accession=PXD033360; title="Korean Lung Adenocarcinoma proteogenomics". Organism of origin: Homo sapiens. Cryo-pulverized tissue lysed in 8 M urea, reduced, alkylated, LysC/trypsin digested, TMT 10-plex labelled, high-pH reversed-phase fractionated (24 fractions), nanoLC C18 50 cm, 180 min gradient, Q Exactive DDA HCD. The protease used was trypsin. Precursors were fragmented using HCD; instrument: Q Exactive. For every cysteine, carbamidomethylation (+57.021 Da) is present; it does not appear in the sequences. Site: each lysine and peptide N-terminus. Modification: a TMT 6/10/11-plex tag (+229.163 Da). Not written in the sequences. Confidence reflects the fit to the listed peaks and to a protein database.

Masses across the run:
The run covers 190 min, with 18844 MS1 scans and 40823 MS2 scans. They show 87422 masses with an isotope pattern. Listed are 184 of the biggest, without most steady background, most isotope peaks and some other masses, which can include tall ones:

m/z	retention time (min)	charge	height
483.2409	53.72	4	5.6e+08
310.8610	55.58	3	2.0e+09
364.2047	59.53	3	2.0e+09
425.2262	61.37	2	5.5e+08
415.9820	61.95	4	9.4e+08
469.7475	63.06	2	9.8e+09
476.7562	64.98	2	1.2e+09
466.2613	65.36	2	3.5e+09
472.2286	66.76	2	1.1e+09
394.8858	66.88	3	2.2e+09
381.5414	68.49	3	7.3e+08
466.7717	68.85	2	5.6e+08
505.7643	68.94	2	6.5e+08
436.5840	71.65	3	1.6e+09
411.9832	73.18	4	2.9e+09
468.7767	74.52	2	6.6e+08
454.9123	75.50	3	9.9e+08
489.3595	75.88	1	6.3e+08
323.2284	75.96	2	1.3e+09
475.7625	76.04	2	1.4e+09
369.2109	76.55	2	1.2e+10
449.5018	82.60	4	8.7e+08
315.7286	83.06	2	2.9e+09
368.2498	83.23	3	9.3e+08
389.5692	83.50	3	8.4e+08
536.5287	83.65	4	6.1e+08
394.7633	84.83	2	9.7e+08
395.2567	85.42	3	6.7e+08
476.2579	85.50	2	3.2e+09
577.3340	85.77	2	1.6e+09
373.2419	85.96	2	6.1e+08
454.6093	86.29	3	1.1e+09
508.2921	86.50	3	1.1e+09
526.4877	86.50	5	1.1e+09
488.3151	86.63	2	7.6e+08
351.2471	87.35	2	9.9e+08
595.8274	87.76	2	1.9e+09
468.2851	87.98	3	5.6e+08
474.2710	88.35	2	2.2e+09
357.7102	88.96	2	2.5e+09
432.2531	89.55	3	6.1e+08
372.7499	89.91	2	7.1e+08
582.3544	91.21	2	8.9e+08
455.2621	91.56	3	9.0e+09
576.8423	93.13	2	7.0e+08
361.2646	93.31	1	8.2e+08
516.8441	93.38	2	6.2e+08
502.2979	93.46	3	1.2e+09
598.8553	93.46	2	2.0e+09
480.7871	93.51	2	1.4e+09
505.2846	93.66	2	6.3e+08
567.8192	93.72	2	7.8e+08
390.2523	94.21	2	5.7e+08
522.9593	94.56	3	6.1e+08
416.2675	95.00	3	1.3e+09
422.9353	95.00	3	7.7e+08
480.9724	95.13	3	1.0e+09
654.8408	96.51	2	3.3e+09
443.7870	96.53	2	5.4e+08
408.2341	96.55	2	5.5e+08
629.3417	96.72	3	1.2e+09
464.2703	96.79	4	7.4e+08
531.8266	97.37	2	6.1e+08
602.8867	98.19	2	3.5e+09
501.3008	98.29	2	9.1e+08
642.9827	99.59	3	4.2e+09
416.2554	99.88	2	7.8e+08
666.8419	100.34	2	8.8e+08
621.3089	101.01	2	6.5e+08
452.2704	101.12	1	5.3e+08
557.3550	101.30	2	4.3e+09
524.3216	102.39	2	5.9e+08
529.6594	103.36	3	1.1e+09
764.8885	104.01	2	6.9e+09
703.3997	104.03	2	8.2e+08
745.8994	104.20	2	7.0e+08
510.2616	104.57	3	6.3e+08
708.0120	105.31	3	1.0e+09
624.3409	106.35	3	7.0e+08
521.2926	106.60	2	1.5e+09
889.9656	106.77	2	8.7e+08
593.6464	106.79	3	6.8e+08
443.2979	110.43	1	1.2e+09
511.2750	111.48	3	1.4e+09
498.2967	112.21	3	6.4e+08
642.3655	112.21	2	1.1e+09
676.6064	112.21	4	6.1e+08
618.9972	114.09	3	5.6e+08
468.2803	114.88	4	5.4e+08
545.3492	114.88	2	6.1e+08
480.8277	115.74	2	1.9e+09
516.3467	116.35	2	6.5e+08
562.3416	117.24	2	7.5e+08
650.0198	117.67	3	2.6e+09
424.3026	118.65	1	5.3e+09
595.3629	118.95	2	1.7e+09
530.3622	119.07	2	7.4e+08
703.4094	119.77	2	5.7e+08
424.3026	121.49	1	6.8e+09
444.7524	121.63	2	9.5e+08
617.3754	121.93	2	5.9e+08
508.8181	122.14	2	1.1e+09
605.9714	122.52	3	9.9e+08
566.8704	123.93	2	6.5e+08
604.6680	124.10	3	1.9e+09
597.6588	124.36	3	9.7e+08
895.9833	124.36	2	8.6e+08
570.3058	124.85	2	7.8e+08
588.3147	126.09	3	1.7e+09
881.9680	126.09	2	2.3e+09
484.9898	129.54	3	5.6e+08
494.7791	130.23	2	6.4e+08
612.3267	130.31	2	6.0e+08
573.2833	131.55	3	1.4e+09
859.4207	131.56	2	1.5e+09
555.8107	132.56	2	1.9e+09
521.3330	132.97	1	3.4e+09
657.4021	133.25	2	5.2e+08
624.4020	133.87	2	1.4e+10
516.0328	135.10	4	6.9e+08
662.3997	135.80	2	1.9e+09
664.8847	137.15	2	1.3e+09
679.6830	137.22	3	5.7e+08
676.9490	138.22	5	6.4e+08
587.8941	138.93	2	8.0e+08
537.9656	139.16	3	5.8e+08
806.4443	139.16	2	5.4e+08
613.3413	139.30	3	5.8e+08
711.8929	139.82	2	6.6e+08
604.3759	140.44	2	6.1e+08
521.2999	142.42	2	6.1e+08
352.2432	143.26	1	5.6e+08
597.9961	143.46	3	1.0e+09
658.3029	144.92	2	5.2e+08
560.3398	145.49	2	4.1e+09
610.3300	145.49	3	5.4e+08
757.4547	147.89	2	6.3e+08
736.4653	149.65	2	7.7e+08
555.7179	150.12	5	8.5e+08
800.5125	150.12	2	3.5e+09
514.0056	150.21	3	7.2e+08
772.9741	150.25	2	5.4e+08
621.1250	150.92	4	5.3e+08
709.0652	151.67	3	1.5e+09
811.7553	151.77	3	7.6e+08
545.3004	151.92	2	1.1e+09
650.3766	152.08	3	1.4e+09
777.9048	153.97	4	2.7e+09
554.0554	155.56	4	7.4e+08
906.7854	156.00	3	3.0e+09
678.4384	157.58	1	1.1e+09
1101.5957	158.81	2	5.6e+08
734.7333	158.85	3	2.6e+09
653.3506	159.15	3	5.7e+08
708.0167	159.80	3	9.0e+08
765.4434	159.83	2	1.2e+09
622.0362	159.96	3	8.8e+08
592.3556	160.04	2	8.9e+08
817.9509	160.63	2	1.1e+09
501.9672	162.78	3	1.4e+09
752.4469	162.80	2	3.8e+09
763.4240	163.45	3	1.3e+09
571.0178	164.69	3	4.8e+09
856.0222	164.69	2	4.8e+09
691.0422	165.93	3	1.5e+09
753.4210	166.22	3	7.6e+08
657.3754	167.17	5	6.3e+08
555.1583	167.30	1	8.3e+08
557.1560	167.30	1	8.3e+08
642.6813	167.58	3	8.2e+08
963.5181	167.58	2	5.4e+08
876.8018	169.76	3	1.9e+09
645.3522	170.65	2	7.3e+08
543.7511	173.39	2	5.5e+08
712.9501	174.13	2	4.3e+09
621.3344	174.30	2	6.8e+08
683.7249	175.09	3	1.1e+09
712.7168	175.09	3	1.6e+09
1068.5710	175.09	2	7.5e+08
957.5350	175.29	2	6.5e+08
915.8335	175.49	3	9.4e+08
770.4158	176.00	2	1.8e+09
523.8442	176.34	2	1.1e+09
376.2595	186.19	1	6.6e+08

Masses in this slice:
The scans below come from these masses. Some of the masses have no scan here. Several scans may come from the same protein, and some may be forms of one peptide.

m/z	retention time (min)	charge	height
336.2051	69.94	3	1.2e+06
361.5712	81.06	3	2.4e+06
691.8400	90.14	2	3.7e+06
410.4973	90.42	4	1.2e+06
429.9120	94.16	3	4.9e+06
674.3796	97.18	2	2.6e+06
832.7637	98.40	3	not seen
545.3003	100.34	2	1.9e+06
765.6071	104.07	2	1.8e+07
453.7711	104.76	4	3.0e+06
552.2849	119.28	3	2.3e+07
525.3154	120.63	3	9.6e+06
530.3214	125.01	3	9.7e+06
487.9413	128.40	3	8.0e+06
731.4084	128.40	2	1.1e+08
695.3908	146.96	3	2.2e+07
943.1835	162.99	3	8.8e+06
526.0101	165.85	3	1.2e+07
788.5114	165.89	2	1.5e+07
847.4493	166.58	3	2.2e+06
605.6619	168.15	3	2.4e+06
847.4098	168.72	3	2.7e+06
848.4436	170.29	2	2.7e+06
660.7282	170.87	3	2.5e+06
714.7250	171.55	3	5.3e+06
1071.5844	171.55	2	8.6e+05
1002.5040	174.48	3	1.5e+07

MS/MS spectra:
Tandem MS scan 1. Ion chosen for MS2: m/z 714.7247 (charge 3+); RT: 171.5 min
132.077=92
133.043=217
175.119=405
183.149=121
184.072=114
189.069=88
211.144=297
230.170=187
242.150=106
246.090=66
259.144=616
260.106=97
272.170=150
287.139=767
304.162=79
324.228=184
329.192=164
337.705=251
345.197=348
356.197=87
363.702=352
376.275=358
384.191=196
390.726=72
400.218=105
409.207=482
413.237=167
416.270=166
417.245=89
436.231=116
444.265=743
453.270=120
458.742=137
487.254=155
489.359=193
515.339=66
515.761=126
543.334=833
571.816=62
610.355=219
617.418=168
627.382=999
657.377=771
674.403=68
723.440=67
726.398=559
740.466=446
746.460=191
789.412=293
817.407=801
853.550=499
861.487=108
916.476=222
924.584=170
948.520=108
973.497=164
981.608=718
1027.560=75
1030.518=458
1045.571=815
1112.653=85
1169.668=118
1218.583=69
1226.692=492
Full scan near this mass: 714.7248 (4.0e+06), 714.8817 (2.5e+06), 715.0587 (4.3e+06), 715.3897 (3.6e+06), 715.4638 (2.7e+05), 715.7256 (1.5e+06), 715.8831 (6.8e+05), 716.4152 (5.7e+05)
Identified fragments: imm(C(cam)) 133.04, y1 175.12, int LP-CO 183.15, int GM 189.07, int LP 211.14, intact tag 230.17, int GAL 242.15, int GGM 246.09, int CV 260.11, y2-NH3 287.14, y2 304.16, int LLP 324.23, b1 345.20, y3-NH3 400.22, a2 416.27, y3 417.25, b2 444.27, int PLLE 453.27, a3 515.34, b3 543.33, y5-NH3 610.36, y5 627.38, b4 657.38, y6-NH3 723.44, y6 740.47, a5 789.41, b5 817.41, y7 853.55, b6 916.48, y8 924.58, b7 973.50, y9 981.61, b8 1030.52, y10 1112.65, y11 1169.67, b10 1218.58, y12 1226.69
Top hit: DVVNCVGGMGALLPLLER (confidence 99%)
Source protein: Neurobeachin-like protein 2 (NBEAL2, Q6ZNJ1)

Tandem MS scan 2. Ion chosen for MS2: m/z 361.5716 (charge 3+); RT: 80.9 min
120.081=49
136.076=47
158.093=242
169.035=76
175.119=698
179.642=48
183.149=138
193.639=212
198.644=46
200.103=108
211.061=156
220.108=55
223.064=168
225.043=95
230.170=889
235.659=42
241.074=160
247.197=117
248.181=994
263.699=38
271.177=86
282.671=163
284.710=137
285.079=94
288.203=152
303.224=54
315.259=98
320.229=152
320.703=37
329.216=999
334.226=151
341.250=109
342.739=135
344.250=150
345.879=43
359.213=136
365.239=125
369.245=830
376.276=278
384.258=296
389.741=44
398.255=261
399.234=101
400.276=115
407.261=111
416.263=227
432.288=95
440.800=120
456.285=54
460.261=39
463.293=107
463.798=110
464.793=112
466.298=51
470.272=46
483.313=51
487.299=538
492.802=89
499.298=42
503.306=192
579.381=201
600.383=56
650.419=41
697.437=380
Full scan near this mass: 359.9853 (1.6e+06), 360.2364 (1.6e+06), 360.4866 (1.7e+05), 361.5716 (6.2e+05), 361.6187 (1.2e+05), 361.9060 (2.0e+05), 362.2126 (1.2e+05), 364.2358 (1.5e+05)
Identified fragments: y1-NH3 158.09, y1 175.12, b1++ 193.64, intact tag 230.17, y2-NH3 271.18, y2 288.20, b4++ 334.23, b5-NH3++ 389.74, b5++ 398.26, y3-NH3 399.23, y3 416.26, b2-NH3 466.30, y4-NH3 470.27, y4 487.30, b3-NH3 579.38, y5 600.38, b4-NH3 650.42, y6 697.44
Top hit: RPLAQLR (confidence 99%)
Source protein: Neurobeachin-like protein 2 (NBEAL2, Q6ZNJ1)

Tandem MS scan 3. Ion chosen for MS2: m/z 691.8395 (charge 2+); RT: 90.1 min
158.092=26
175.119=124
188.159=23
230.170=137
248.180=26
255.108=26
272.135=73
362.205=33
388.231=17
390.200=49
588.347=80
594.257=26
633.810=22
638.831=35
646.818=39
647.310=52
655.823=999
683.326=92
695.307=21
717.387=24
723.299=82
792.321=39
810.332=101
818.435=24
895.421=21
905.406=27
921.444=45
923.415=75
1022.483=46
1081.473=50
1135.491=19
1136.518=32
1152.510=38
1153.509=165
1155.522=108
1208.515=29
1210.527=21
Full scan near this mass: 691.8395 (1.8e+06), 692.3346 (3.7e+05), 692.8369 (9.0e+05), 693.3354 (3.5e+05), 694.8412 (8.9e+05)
Identified fragments: none
Top hit: unidentified

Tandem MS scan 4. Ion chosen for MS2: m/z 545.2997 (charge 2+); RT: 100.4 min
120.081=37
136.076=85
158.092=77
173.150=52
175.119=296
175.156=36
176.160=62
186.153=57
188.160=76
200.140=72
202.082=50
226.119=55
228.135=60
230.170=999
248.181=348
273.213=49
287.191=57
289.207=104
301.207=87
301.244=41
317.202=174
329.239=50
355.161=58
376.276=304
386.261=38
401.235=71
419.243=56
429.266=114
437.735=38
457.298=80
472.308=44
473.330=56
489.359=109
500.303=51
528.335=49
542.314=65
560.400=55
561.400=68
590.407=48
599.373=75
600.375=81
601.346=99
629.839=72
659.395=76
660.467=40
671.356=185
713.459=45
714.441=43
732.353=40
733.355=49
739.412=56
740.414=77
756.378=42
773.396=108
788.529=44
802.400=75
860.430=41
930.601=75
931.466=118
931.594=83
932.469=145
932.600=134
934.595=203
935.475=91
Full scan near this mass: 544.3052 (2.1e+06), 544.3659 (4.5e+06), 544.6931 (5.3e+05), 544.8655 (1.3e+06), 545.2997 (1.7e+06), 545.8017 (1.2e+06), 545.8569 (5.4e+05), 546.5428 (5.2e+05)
Identified fragments: y1-NH3 158.09, y1 175.12, intact tag 230.17, a1 289.21, b1 317.20, a2 386.26, y3-H2O 401.24, y3 419.24, b3 542.31, b4 671.36, y6-NH3 756.38, y6 773.40, b5 802.40
Top hit: SPQEMLR (confidence 25%)
Source protein: Neurobeachin-like protein 2 (NBEAL2, Q6ZNJ1), if the peptide is right

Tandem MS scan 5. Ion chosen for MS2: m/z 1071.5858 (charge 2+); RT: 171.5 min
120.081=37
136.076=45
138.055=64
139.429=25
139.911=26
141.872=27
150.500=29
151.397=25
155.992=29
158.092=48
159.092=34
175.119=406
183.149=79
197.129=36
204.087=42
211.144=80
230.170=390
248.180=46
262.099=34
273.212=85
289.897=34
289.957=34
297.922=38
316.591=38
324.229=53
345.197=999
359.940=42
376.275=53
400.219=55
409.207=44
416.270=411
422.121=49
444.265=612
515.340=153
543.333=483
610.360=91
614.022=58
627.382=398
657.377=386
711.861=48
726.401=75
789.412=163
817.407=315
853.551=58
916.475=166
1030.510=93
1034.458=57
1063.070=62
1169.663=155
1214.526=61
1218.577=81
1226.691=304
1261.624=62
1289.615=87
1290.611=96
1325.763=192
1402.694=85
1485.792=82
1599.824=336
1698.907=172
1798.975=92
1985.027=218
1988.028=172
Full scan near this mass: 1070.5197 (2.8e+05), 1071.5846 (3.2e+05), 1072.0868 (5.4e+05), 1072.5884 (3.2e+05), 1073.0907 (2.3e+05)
The same neutral mass as scan 1, at another charge and at about the same time. Shared peaks include scan 1's b6, b8, b10, y1, y5, y7, y11 and y12.
Identified fragments: y1-NH3 158.09, y1 175.12, int LP-CO 183.15, int LP 211.14, intact tag 230.17, int LLP 324.23, b1 345.20, y3-NH3 400.22, a2 416.27, b2 444.27, a3 515.34, b3 543.33, y5-NH3 610.36, y5 627.38, b4 657.38, a5 789.41, b5 817.41, y7 853.55, b6 916.48, b8 1030.51, precursor-NH3++ 1063.07, y11 1169.66, b10 1218.58, y12 1226.69, a11 1261.62, b11 1289.62, b11 13C 1290.61, y13 1325.76, b12 1402.69, y14 1485.79, y15 1599.82, y16 1698.91
Top hit: DVVNCVGGMGALLPLLER (confidence 99%)
Source protein: Neurobeachin-like protein 2 (NBEAL2, Q6ZNJ1)

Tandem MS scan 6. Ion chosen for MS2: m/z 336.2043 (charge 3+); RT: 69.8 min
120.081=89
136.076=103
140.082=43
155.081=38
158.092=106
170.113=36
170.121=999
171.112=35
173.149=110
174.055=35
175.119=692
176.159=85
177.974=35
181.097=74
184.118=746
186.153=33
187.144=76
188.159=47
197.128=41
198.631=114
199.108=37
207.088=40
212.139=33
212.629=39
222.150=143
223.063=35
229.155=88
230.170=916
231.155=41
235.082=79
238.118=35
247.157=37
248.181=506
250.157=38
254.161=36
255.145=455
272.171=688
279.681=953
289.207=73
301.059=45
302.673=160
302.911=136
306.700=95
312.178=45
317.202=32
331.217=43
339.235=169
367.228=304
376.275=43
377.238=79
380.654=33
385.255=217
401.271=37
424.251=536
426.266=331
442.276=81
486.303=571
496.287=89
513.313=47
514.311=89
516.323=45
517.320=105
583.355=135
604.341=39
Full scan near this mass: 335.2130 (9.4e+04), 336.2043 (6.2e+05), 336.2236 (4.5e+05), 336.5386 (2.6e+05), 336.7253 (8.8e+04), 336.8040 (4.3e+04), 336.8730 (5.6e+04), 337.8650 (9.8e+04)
Identified fragments: int GP 155.08, y1-NH3 158.09, int PT-CO 171.11, y1 175.12, int PT-H2O 181.10, b1++ 184.12, int PT 199.11, b2++ 212.63, intact tag 230.17, y2-H2O 254.16, y2-NH3 255.15, y2 272.17, b4-H2O++ 302.67, y6-NH3++ 312.18, a1 339.24, b1 367.23, y3 385.26, b2 424.25, y4 486.30, y5 583.36, b4-H2O 604.34
Top hit: HGPTIPR (confidence 99%)
Source protein: Protein salvador homolog 1 (SAV1, Q9H4B6)

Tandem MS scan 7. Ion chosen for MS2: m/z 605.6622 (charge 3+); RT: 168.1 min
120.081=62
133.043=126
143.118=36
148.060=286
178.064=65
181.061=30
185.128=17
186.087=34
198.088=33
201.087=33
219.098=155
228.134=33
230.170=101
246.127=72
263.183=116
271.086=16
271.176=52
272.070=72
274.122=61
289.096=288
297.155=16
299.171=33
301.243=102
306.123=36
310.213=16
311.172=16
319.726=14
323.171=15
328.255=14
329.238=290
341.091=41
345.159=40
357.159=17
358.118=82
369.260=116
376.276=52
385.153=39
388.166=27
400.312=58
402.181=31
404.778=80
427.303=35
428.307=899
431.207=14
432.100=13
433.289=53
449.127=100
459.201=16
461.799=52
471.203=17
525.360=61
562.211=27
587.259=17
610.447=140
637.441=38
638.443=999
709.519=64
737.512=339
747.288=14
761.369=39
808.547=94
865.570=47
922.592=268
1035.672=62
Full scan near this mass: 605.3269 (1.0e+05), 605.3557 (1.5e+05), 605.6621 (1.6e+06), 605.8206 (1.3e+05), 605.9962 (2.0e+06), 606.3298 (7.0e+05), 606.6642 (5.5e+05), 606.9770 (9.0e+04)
Identified fragments: imm(C(cam)) 133.04, y1 148.06, int LA 185.13, int AGG 186.09, y2-H2O 201.09, y2 219.10, int VAG 228.13, intact tag 230.17, int IC-CO 246.13, int IC 274.12, int CQ 289.10, int AGGI 299.17, a1 301.24, int VPL 310.21, b1 329.24, int CLA 345.16, int GGIC 388.17, a2 400.31, int ICQ 402.18, b2 428.31, int CQC 449.13, int GICQ 459.20, b3 525.36, int ICQC 562.21, a4 610.45, b4 638.44, a5 709.52, b5 737.51, b6 808.55, b7 865.57, b8 922.59, b9 1035.67
Top hit: VVPLVAGGICQCLAE (confidence 99%)
Source protein: Pulmonary surfactant-associated protein B (SFTPB, P07988)

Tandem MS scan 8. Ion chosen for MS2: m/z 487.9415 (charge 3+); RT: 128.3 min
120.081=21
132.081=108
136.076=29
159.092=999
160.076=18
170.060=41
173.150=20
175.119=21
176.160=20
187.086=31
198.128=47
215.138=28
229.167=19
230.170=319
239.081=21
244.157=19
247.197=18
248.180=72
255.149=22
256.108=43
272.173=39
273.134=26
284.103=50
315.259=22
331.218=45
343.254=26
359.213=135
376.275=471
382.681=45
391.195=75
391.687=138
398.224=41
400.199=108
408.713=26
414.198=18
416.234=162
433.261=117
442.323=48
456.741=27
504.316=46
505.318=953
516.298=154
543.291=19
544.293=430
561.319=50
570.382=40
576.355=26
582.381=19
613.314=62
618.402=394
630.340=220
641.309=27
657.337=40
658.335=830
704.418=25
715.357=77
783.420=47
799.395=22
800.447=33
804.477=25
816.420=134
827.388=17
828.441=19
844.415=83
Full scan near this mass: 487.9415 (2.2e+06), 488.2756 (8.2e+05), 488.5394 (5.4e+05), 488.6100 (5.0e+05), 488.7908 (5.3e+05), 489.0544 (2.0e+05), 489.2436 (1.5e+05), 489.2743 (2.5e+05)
Identified fragments: imm(W) 159.09, intact tag 230.17, y2-H2O++ 244.16, a1 331.22, b1 359.21, y1 376.28, b2-H2O 398.22, b2 416.23, y2 505.32, a3 516.30, b3 544.29, y3 618.40, a4 630.34, b4-NH3 641.31, b4 658.34, y4 804.48, a5 816.42, b5-NH3 827.39, b5 844.42
Top hit: EGQNWLEK (confidence 99%)
Source protein: Signal peptidase complex catalytic subunit SEC11C (SEC11C, Q9BY50)

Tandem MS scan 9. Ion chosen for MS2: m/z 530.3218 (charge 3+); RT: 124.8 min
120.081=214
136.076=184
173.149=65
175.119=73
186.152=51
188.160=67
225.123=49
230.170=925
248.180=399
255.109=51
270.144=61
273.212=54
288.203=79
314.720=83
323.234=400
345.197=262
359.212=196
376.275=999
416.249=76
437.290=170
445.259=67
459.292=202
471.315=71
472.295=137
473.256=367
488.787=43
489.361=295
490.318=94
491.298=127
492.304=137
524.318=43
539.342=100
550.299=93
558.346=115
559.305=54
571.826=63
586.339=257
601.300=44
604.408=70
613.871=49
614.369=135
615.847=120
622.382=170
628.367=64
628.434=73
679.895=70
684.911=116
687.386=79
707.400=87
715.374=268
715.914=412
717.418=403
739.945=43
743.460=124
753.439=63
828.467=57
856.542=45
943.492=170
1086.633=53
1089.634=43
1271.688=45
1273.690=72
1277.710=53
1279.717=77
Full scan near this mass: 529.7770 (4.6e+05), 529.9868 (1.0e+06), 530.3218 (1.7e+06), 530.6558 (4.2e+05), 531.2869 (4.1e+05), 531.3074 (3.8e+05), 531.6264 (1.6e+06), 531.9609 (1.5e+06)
Identified fragments: intact tag 230.17, y3-NH3++ 314.72, y3++ 323.23, b1 345.20, y1 376.28, y5++ 437.29, a2 445.26, b2 473.26, y2 489.36, b7++ 550.30, b3 586.34, y8-NH3++ 613.87, y8-NH3++ 13C 614.37, y8++ 622.38, y3-NH3 628.43, y4-NH3 743.46, b5 828.47, y5-NH3 856.54, b6 943.49
Top hit: DQLELDRLK at M+1 (confidence 99%)
Source protein: TBC1 domain family member 2B (TBC1D2B, Q9UPU7)

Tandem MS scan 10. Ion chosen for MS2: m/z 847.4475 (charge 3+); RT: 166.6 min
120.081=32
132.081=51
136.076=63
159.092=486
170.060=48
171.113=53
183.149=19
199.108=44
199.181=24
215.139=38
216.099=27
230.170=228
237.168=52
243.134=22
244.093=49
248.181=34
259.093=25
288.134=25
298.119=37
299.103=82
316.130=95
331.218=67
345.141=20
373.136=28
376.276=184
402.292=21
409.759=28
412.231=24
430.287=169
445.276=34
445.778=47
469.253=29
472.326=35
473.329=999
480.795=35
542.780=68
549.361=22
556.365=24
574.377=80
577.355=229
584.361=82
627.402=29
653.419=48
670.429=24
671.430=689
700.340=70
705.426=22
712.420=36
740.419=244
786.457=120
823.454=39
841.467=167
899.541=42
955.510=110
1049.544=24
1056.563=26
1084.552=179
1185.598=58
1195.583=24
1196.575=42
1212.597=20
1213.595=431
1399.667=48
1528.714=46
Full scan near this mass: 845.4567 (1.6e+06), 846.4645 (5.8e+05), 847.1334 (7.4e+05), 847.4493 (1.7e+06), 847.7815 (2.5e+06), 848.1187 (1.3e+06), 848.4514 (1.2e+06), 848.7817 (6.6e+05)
Identified fragments: imm(F) 120.08, imm(Y) 136.08, imm(W) 159.09, int PT-CO 171.11, int PT 199.11, int EL-CO 215.14, int TN 216.10, intact tag 230.17, y2++ 237.17, int EL 243.13, int NE 244.09, int EE 259.09, int EW-CO 288.13, int EW-H2O 298.12, int EW 316.13, b1 331.22, int TNE 345.14, int NEE 373.14, y1 376.28, a2 402.29, b2 430.29, y2 473.33, a3 549.36, y3-H2O 556.37, y3 574.38, b3 577.36, y4-H2O 653.42, y4 671.43, a4 712.42, b4 740.42, y5 786.46, b5-H2O 823.45, b5 841.47, y6 899.54, b6 955.51, a7 1056.56, b7 1084.55, a8 1185.60, b8-H2O 1195.58, b8-NH3 1196.58, b8 1213.60, b9 1399.67, b10 1528.71
Top hit: TVFYTNEEWELLDPTPK (confidence 99%)
Source protein: TBC1 domain family member 2B (TBC1D2B, Q9UPU7)

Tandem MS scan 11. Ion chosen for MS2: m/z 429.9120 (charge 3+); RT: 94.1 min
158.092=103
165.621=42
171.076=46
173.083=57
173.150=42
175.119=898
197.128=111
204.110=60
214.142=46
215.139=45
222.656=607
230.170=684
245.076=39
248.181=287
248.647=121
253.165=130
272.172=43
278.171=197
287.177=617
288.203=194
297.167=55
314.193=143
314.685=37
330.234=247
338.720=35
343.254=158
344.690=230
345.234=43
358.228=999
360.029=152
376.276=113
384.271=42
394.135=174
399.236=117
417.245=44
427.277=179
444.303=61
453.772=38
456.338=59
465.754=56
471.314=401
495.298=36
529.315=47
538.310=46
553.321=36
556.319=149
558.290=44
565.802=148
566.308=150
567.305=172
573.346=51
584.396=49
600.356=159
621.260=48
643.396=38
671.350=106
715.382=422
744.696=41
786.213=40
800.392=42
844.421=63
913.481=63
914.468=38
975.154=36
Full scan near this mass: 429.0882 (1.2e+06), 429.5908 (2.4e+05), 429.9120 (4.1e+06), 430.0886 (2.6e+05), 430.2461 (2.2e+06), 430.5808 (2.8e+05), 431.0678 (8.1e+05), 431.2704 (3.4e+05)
Identified fragments: y1-NH3 158.09, y1 175.12, y3-NH3++ 214.14, y3++ 222.66, intact tag 230.17, int ED 245.08, y4-H2O++ 278.17, y4++ 287.18, y2-NH3 314.19, a1 330.23, y5++ 344.69, b1 358.23, int ELR 399.24, y3-NH3 427.28, y3 444.30, y7++ 465.75, b2 471.31, y4-NH3 556.32, y4 573.35, b3 600.36, y5-NH3 671.35, b4 715.38, y6-NH3 800.39, b5 844.42, y7-NH3 913.48
Top hit: QLEDELRR (confidence 99%)
Source protein: Protein Hook homolog 2 (HOOK2, Q96ED9)

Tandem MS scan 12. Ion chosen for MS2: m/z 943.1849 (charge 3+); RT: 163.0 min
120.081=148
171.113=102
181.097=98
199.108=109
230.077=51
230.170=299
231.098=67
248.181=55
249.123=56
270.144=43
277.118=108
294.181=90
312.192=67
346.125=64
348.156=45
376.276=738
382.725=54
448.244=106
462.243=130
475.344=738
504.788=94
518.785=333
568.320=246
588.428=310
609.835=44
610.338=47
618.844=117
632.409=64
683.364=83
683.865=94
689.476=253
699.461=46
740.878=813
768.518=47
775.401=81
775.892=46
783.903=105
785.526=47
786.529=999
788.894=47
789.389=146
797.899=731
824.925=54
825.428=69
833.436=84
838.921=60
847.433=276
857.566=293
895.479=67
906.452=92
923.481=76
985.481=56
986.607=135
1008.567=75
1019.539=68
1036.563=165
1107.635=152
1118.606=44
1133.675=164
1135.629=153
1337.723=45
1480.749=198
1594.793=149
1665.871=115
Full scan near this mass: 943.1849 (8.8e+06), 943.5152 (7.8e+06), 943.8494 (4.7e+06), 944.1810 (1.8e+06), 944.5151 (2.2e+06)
Identified fragments: imm(F) 120.08, int PT-CO 171.11, int PT-H2O 181.10, int PT 199.11, int DN 230.08, intact tag 230.17, int TE 231.10, int FE-CO 249.12, int APT 270.14, int FE 277.12, int PTI-H2O 294.18, int PTI 312.19, int TED 346.13, int FEA 348.16, y1 376.28, b5++ 462.24, y2 475.34, b6++ 518.79, b7++ 568.32, y3 588.43, b8-H2O++ 609.84, b8-H2O++ 13C 610.34, b8++ 618.84, b3 632.41, b9++ 683.36, b9++ 13C 683.87, y4 689.48, b10++ 740.88, y5-H2O 768.52, y5 786.53, b11-H2O++ 788.89, b11-NH3++ 789.39, b11++ 797.90, b12-NH3++ 838.92, b12++ 847.43, y6 857.57, a5 895.48, b5-NH3 906.45, b5 923.48, b14++ 985.48, y7 986.61, a6 1008.57, b6-NH3 1019.54, b6 1036.56, a7 1107.64, b7-NH3 1118.61, y8 1133.68, b7 1135.63, b10 1480.75, b11 1594.79
Top hit: RFVCMLVTEDNVFEAPTIVK at M+1 (confidence 99%)
Source protein: CD166 antigen (ALCAM, Q13740)

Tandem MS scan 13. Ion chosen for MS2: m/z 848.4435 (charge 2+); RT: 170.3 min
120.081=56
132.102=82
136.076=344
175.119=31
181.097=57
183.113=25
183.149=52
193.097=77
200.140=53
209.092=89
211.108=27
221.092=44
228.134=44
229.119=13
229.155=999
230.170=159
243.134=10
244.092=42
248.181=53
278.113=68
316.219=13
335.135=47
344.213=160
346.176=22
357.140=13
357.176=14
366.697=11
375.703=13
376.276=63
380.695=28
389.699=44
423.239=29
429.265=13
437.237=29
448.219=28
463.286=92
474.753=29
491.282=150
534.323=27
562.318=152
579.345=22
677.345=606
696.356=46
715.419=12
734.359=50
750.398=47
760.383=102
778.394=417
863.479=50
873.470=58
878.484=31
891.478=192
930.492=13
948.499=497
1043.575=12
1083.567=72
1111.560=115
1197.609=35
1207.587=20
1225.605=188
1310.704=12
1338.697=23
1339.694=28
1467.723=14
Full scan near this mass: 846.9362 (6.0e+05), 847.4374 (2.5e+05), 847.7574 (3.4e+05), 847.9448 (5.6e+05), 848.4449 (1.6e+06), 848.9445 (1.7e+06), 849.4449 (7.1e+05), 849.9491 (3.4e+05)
Identified fragments: imm(F) 120.08, y1 132.10, imm(Y) 136.08, int GY-CO 193.10, int NI-CO 200.14, int GY 221.09, int NI 228.13, y2 229.16, intact tag 230.17, int IE 243.13, int YN 278.11, a1 316.22, int GYN 335.14, b1 344.21, int NIE 357.18, int LGYN 448.22, a2 463.29, b2 491.28, a3 534.32, b3 562.32, b4 677.35, a5 750.40, b5-H2O 760.38, b5 778.39, a6 863.48, b6-H2O 873.47, b6 891.48, b7-H2O 930.49, b7 948.50, a8 1083.57, b8 1111.56, a9 1197.61, b9-H2O 1207.59, b9 1225.61, b10 1338.70, b10 13C 1339.69, b11 1467.72
Top hit: NFADTLGYNIEPI (confidence 99%)
Source protein: von Willebrand factor A domain-containing protein 8 (VWA8, A3KMH1)

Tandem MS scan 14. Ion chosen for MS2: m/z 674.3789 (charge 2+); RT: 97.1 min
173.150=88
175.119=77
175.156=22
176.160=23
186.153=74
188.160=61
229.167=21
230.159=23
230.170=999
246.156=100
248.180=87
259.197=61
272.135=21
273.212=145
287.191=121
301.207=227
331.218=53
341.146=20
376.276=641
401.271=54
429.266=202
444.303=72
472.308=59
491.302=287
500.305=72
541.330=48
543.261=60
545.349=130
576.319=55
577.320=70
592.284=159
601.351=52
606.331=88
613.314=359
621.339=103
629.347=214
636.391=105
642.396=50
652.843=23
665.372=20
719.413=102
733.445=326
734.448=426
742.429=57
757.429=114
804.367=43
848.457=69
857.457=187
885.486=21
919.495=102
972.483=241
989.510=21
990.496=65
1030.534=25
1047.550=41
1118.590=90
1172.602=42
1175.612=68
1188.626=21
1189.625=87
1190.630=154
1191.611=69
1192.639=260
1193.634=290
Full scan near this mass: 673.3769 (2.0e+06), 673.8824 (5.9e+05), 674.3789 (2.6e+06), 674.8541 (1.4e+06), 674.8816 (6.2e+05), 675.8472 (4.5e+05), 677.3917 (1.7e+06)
Identified fragments: intact tag 230.17, a1 273.21, b1 301.21, y1 376.28, a2 401.27, b2 429.27, a3 472.31, y2 491.30, b3 500.31, a4 601.35, y3 606.33, b4 629.35, precursor-H2O++ 665.37, y4 719.41, b5 742.43, y5 848.46, b6 857.46, y6 919.50, b7 972.48, y7-NH3 1030.53, y7 1047.55
Top hit: AQAELDDK (confidence 99%)
Source protein: Dynein axonemal heavy chain 5 (DNAH5, Q8TE73)

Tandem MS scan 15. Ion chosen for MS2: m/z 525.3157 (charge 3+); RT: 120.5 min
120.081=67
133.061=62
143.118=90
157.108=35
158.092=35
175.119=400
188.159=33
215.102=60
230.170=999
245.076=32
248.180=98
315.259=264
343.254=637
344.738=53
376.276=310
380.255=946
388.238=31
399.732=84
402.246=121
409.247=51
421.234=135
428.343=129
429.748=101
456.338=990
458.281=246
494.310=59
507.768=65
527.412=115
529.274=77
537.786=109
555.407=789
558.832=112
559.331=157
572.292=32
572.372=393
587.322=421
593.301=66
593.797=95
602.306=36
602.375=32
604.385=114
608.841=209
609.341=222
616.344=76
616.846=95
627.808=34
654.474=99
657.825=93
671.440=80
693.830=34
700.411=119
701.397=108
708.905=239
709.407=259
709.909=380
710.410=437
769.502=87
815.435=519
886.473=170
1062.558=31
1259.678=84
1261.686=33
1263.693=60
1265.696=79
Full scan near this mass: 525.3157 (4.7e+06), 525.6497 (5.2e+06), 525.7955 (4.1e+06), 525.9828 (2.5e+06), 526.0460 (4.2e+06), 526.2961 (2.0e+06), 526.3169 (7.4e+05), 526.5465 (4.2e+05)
Identified fragments: intact tag 230.17, a1 315.26, b1 343.25, y4++ 344.74, y1 376.28, y5++ 380.26, b2 458.28, y7++ 494.31, y8++ 558.83, a3 559.33, y3-NH3 572.37, b3 587.32, y9++ 616.34, y9++ 13C 616.85, y4-NH3 671.44, b4 700.41, b5 815.44, b6 886.47
Top hit: IDEIDAVGRK (confidence 99%)
Source protein: Mitochondrial inner membrane m-AAA protease component AFG3L2 (AFG3L2, Q9Y4W6)

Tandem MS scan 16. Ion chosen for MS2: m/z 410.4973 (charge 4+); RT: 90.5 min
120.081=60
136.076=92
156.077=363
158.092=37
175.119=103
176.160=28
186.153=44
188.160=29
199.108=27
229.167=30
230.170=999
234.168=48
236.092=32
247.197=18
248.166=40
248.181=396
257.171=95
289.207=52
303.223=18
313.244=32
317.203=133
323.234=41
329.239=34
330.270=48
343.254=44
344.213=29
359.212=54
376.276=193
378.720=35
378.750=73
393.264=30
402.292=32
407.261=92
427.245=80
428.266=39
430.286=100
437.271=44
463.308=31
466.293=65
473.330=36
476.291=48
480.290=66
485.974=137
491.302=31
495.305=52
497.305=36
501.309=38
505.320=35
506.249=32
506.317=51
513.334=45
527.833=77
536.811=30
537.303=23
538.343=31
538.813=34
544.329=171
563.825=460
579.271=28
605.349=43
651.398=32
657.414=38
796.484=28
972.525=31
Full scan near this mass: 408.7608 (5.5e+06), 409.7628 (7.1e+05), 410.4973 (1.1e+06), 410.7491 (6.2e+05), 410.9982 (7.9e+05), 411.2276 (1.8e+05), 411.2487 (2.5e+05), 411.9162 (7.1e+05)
Identified fragments: y1 156.08, intact tag 230.17, y2++ 257.17, a1 289.21, b1 317.20, a2 402.29, b5++ 407.26, b2 430.29, b9+++ 495.31, b7-H2O++ 497.31, y2 513.33, b3 544.33, b8++ 563.83, y8++ 605.35, b4 657.41, b5-NH3 796.48
Top hit: SLNLRPTDKH (confidence 99%)
Source protein: Protein Hook homolog 2 (HOOK2, Q96ED9)

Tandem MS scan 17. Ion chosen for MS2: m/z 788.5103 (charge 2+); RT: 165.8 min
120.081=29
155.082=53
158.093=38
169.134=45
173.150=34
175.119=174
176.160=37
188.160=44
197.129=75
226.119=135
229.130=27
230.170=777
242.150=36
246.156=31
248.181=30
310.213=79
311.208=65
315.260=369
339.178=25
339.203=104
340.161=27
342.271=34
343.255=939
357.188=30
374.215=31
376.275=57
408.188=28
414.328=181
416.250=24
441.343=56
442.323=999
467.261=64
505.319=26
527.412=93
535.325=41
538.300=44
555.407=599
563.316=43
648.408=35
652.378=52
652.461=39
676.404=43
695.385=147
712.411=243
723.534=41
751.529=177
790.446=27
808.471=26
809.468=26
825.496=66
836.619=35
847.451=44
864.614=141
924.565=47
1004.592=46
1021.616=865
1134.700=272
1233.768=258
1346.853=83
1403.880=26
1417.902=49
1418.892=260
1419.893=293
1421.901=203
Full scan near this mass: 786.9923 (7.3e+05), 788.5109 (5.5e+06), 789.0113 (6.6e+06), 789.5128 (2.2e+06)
Identified fragments: int PG 155.08, y1-NH3 158.09, int PV-CO 169.13, y1 175.12, int PV 197.13, int PGA 226.12, y2-NH3 229.13, intact tag 230.17, int LQ 242.15, y2 246.16, int VLP 310.21, a1 315.26, int LPGA 339.20, b1 343.26, y3-NH3 357.19, y3 374.22, a2 414.33, b2 442.32, int PGALQ 467.26, a3 527.41, int PVLPGA 535.33, int PGALQA 538.30, b3 555.41, b4 652.46, y7-NH3 695.39, y7 712.41, a5 723.53, b5 751.53, y8-NH3 808.47, y8-NH3 13C 809.47, y8 825.50, a6 836.62, b6 864.61, y9 924.57, y10-NH3 1004.59, y10 1021.62, y11 1134.70, y12 1233.77
Top hit: LVLPVLPGALQAR (confidence 99%)
Source protein: Pulmonary surfactant-associated protein B (SFTPB, P07988)

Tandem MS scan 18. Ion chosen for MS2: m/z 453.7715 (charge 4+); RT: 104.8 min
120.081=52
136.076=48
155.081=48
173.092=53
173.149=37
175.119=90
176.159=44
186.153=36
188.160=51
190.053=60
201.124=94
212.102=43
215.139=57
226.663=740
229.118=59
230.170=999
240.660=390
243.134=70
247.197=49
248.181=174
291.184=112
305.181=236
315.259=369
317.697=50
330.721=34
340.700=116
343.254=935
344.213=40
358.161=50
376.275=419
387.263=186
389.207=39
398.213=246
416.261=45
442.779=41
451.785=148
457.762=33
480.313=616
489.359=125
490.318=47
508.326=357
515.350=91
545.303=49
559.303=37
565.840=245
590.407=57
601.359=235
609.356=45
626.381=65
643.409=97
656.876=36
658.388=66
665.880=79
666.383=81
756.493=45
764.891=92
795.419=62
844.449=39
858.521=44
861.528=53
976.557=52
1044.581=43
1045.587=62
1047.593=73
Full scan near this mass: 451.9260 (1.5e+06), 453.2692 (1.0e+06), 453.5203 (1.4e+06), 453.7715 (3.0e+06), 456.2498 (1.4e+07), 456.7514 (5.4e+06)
Identified fragments: int DL-CO 201.12, int LE-CO 215.14, int DL 229.12, intact tag 230.17, b2++ 240.66, int LE 243.13, b3++ 305.18, a1 315.26, y3++ 330.72, b4++ 340.70, b1 343.25, int DLE 358.16, y1 376.28, y4++ 387.26, b5-H2O++ 389.21, b5++ 398.21, y5-H2O++ 442.78, y5++ 451.79, b2 480.31, y6++ 508.33, y2-NH3 515.35, y7++ 565.84, y8++ 601.36, b3 609.36, y3-NH3 643.41, y9-H2O++ 656.88, y9++ 665.88, y9++ 13C 666.38, y4-NH3 756.49, b5 795.42
Top hit: LHEADLELQRK at M+2 (confidence 99%)
Source protein: Protein Hook homolog 2 (HOOK2, Q96ED9)

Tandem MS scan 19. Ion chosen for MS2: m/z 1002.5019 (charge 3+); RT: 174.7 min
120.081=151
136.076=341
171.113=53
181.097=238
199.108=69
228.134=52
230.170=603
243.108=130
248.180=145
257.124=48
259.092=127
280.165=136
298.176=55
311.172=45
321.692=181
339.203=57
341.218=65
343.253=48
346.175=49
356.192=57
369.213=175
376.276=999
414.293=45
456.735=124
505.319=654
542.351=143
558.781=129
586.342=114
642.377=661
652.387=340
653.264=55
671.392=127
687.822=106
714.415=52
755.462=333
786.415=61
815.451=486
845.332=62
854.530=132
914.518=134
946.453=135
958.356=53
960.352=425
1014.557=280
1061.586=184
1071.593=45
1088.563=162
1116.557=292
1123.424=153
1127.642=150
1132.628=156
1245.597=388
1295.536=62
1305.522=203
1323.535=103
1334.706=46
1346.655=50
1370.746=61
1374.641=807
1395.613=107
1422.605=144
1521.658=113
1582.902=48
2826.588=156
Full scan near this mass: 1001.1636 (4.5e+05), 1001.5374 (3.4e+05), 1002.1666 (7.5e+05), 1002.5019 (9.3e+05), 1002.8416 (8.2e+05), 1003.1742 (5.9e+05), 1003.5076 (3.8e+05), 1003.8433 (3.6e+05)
Identified fragments: imm(F) 120.08, imm(Y) 136.08, int GL 171.11, int PT-H2O 181.10, int PT 199.11, intact tag 230.17, int EE 259.09, int PTV-H2O 280.17, int PTV 298.18, b1 343.25, int PTVA 369.21, y1 376.28, b2 414.29, y2 505.32, b3 542.35, y3 652.39, b4 671.39, b5 786.42, y4 815.45, y5 914.52, b6 946.45, y6 1061.59, a8 1088.56, b8 1116.56, y7 1132.63, b9 1245.60, y9 1334.71, a10 1346.66, b10 1374.64
Top hit: LAQEDCGLEEPTVAMAFVYFEK (confidence 99%)
Source protein: CDK5 and ABL1 enzyme substrate 1 (CABLES1, Q8TDN4)

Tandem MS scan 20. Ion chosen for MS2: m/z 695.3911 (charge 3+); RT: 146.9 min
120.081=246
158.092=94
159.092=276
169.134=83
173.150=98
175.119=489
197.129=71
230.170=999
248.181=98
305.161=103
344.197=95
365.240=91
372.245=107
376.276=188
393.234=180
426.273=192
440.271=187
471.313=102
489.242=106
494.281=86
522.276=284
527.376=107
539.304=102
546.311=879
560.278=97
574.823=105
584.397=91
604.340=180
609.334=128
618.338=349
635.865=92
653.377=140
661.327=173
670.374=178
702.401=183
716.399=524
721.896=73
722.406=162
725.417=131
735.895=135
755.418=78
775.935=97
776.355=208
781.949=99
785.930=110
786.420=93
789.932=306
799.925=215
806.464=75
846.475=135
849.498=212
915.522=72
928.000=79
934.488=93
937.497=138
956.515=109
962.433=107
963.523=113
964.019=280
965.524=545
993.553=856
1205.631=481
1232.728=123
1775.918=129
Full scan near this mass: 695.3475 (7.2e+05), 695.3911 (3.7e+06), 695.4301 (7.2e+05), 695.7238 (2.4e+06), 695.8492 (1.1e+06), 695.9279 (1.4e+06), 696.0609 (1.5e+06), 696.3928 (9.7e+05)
Identified fragments: imm(F) 120.08, y1-NH3 158.09, int PV-CO 169.13, y1 175.12, int PV 197.13, intact tag 230.17, y2-NH3 305.16, int PVF 344.20, a1 365.24, b1 393.23, b3++ 440.27, a2 494.28, b2 522.28, b5++ 546.31, b6++ 574.82, b7-H2O++ 609.33, b7++ 618.34, y5 653.38, b9++ 716.40, y12++ 781.95, b10++ 789.93, b11++ 846.48, y7 849.50, y9 993.55, y11 1205.63
Top hit: YEKPDGSPVFIAFR (confidence 99%)
Source protein: CD166 antigen (ALCAM, Q13740)

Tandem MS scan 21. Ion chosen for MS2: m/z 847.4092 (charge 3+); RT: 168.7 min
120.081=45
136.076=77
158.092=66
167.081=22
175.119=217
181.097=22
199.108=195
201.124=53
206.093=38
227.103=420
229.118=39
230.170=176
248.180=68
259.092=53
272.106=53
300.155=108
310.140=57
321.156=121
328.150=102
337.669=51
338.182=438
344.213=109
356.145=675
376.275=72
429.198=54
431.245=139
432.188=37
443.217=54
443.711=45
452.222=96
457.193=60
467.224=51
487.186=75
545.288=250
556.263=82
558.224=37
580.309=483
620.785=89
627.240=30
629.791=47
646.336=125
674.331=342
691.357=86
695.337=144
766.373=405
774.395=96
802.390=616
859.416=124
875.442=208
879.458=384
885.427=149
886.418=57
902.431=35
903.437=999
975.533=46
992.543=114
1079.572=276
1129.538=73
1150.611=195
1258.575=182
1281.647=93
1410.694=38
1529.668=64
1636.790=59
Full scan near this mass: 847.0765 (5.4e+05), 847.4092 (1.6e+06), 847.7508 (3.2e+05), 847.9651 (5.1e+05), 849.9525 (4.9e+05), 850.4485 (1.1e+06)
Identified fragments: imm(Y) 136.08, y1-NH3 158.09, y1 175.12, int TP-H2O 181.10, int TP 199.11, int SL 201.12, int PE 227.10, int DL 229.12, intact tag 230.17, int EE 259.09, int IAD 300.16, int TPE-H2O 310.14, y2-NH3 321.16, int TPE 328.15, y2 338.18, b1 344.21, int PEE 356.15, int ADLE 429.20, b2 431.25, int TPEE 457.19, y3 467.22, int PEEM 487.19, b3 545.29, int PEEMA 558.22, y4 580.31, a4 646.34, b4 674.33, y5 695.34, y6 766.37, a5 774.40, b5 802.39, a6 875.44, y7 879.46, b6-H2O 885.43, b6-NH3 886.42, b6 903.44, y8 992.54, y9 1079.57, b8 1129.54, y10 1150.61, b9 1258.58, y11 1281.65, y12 1410.69, b12-H2O 1529.67, y14 1636.79
Top hit: NSNEQTPEEMASLIADLEYR at M+1 (confidence 99%)
Source protein: DNA ligase 4 (LIG4, P49917)

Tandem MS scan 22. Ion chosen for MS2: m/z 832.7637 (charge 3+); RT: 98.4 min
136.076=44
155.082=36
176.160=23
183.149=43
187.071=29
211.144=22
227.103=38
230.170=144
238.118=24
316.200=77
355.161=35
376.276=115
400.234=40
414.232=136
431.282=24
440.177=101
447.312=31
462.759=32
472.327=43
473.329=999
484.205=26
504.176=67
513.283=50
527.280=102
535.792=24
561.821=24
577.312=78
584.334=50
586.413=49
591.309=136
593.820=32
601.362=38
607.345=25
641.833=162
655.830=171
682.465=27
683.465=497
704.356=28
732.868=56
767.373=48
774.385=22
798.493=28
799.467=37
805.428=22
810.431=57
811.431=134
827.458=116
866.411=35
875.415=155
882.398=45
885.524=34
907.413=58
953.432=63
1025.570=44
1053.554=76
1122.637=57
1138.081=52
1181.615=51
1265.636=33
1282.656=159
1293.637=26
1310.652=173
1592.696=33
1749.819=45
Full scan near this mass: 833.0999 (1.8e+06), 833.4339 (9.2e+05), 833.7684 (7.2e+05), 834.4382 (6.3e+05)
Identified fragments: int PG 155.08, int PL-CO 183.15, int PL 211.14, int PE 227.10, intact tag 230.17, int QPE 355.16, y1 376.28, b5++ 414.23, b6++ 462.76, y2 473.33, int EPEQ 484.21, int PGM[Oxidation]SD 504.18, b7++ 527.28, y9-CH4SO++ 561.82, b3-NH3 584.33, y3 586.41, b8++ 591.31, y9++ 593.82, b3 601.36, b9++ 655.83, y4 683.47, b10++ 704.36, b11++ 732.87, y5 798.49, a5 799.47, b5-NH3 810.43, precursor-CH4SO+++ 811.43, b5 827.46, y6 885.52, b14++ 907.41, b7 1053.55, y9-CH4SO 1122.64, b8 1181.62, a9 1282.66, b9-NH3 1293.64, b9 1310.65, b14-CH4SO 1749.82
Top hit: SRQPEPEQEPGM[Oxidation]SDPLPK (confidence 98%)
Source protein: Pulmonary surfactant-associated protein B (SFTPB, P07988)

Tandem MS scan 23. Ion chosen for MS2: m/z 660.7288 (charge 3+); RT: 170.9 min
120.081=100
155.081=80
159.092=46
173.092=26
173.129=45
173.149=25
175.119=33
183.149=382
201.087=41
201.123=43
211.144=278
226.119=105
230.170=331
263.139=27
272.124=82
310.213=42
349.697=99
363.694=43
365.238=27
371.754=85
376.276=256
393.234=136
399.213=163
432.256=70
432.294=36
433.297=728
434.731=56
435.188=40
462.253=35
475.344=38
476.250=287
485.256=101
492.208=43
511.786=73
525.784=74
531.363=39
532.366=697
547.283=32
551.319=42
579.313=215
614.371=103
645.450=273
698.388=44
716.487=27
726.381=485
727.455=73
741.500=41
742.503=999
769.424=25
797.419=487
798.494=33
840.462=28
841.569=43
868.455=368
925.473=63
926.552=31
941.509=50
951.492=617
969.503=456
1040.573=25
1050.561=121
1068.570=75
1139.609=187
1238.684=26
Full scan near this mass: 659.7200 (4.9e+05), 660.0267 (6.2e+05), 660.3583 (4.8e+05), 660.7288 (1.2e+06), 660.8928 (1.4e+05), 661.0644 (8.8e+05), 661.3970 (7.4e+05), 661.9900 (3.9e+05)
Identified fragments: imm(F) 120.08, int AT-H2O 155.08, imm(W) 159.09, int AT 173.09, int TV-CO 173.13, int PL-CO 183.15, int TV 201.12, int PL 211.14, intact tag 230.17, int VPL 310.21, a1 365.24, y5++ 371.75, y1 376.28, b1 393.23, y2 433.30, y3 532.37, a2 551.32, b2 579.31, y4 645.45, a3 698.39, b3 726.38, y5 742.50, a4 769.42, b4 797.42, a5 840.46, y6 841.57, b5 868.46, a6 941.51, b6-H2O 951.49, b6 969.50, a7 1040.57, b7-H2O 1050.56, b7 1068.57, b8 1139.61, b9 1238.68
Top hit: YWFAATVAVPLVGK (confidence 99%)
Source protein: Derlin-1 (DERL1, Q9BUN8)

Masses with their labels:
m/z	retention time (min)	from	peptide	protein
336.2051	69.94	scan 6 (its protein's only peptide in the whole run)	HGPTIPR	SAV1 (rests on one peptide)
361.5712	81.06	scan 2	RPLAQLR	NBEAL2
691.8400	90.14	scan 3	unknown	-
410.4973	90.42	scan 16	SLNLRPTDKH	HOOK2
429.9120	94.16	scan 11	QLEDELRR	HOOK2
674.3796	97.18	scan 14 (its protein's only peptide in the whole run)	AQAELDDK	DNAH5 (rests on one peptide)
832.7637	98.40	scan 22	SRQPEPEQEPGM[Oxidation]SDPLPK	SFTPB
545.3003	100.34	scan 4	SPQEMLR (only a guess)	NBEAL2, if the peptide is right
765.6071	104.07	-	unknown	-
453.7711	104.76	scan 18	LHEADLELQRK at M+2	HOOK2
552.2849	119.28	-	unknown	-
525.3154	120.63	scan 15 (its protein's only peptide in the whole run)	IDEIDAVGRK	AFG3L2 (rests on one peptide)
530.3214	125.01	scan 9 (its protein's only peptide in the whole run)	DQLELDRLK at M+1	TBC1D2B (rests on one peptide)
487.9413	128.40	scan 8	EGQNWLEK	SEC11C
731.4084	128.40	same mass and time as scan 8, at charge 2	EGQNWLEK	SEC11C
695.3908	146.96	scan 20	YEKPDGSPVFIAFR	ALCAM
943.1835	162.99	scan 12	RFVCMLVTEDNVFEAPTIVK at M+1	ALCAM
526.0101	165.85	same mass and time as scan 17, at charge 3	LVLPVLPGALQAR	SFTPB
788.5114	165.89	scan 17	LVLPVLPGALQAR	SFTPB
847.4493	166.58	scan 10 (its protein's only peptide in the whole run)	TVFYTNEEWELLDPTPK	TBC1D2B (rests on one peptide)
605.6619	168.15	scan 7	VVPLVAGGICQCLAE	SFTPB
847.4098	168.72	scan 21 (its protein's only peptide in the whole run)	NSNEQTPEEMASLIADLEYR at M+1	LIG4 (rests on one peptide)
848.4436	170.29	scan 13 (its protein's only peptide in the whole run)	NFADTLGYNIEPI	VWA8 (rests on one peptide)
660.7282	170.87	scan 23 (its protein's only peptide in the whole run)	YWFAATVAVPLVGK	DERL1 (rests on one peptide)
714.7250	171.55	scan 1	DVVNCVGGMGALLPLLER	NBEAL2
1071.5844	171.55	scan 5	DVVNCVGGMGALLPLLER	NBEAL2
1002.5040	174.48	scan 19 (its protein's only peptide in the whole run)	LAQEDCGLEEPTVAMAFVYFEK	CABLES1 (rests on one peptide)

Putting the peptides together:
- Scans 1, 2 and 5: 2 peptides of Neurobeachin-like protein 2 (NBEAL2, Q6ZNJ1). These scans cover residues 884-901 and 1968-1974 of its 2754 residues. Scan 4 may belong here too.
- Scans 7, 17 and 22: 3 peptides of Pulmonary surfactant-associated protein B (SFTPB, P07988). These scans cover residues 145-162, 176-188 and 237-251 of its 381 residues.
- Scans 9 and 10: 2 peptides of TBC1 domain family member 2B (TBC1D2B, Q9UPU7). These scans cover residues 246-262 and 482-490 of its 963 residues.
- Scans 11, 16 and 18: 3 peptides of Protein Hook homolog 2 (HOOK2, Q96ED9). These scans cover residues 347-354, 550-560 and 710-719 of its 719 residues.
- Scans 12 and 20: 2 peptides of CD166 antigen (ALCAM, Q13740). These scans cover residues 58-71 and 110-129 of its 583 residues.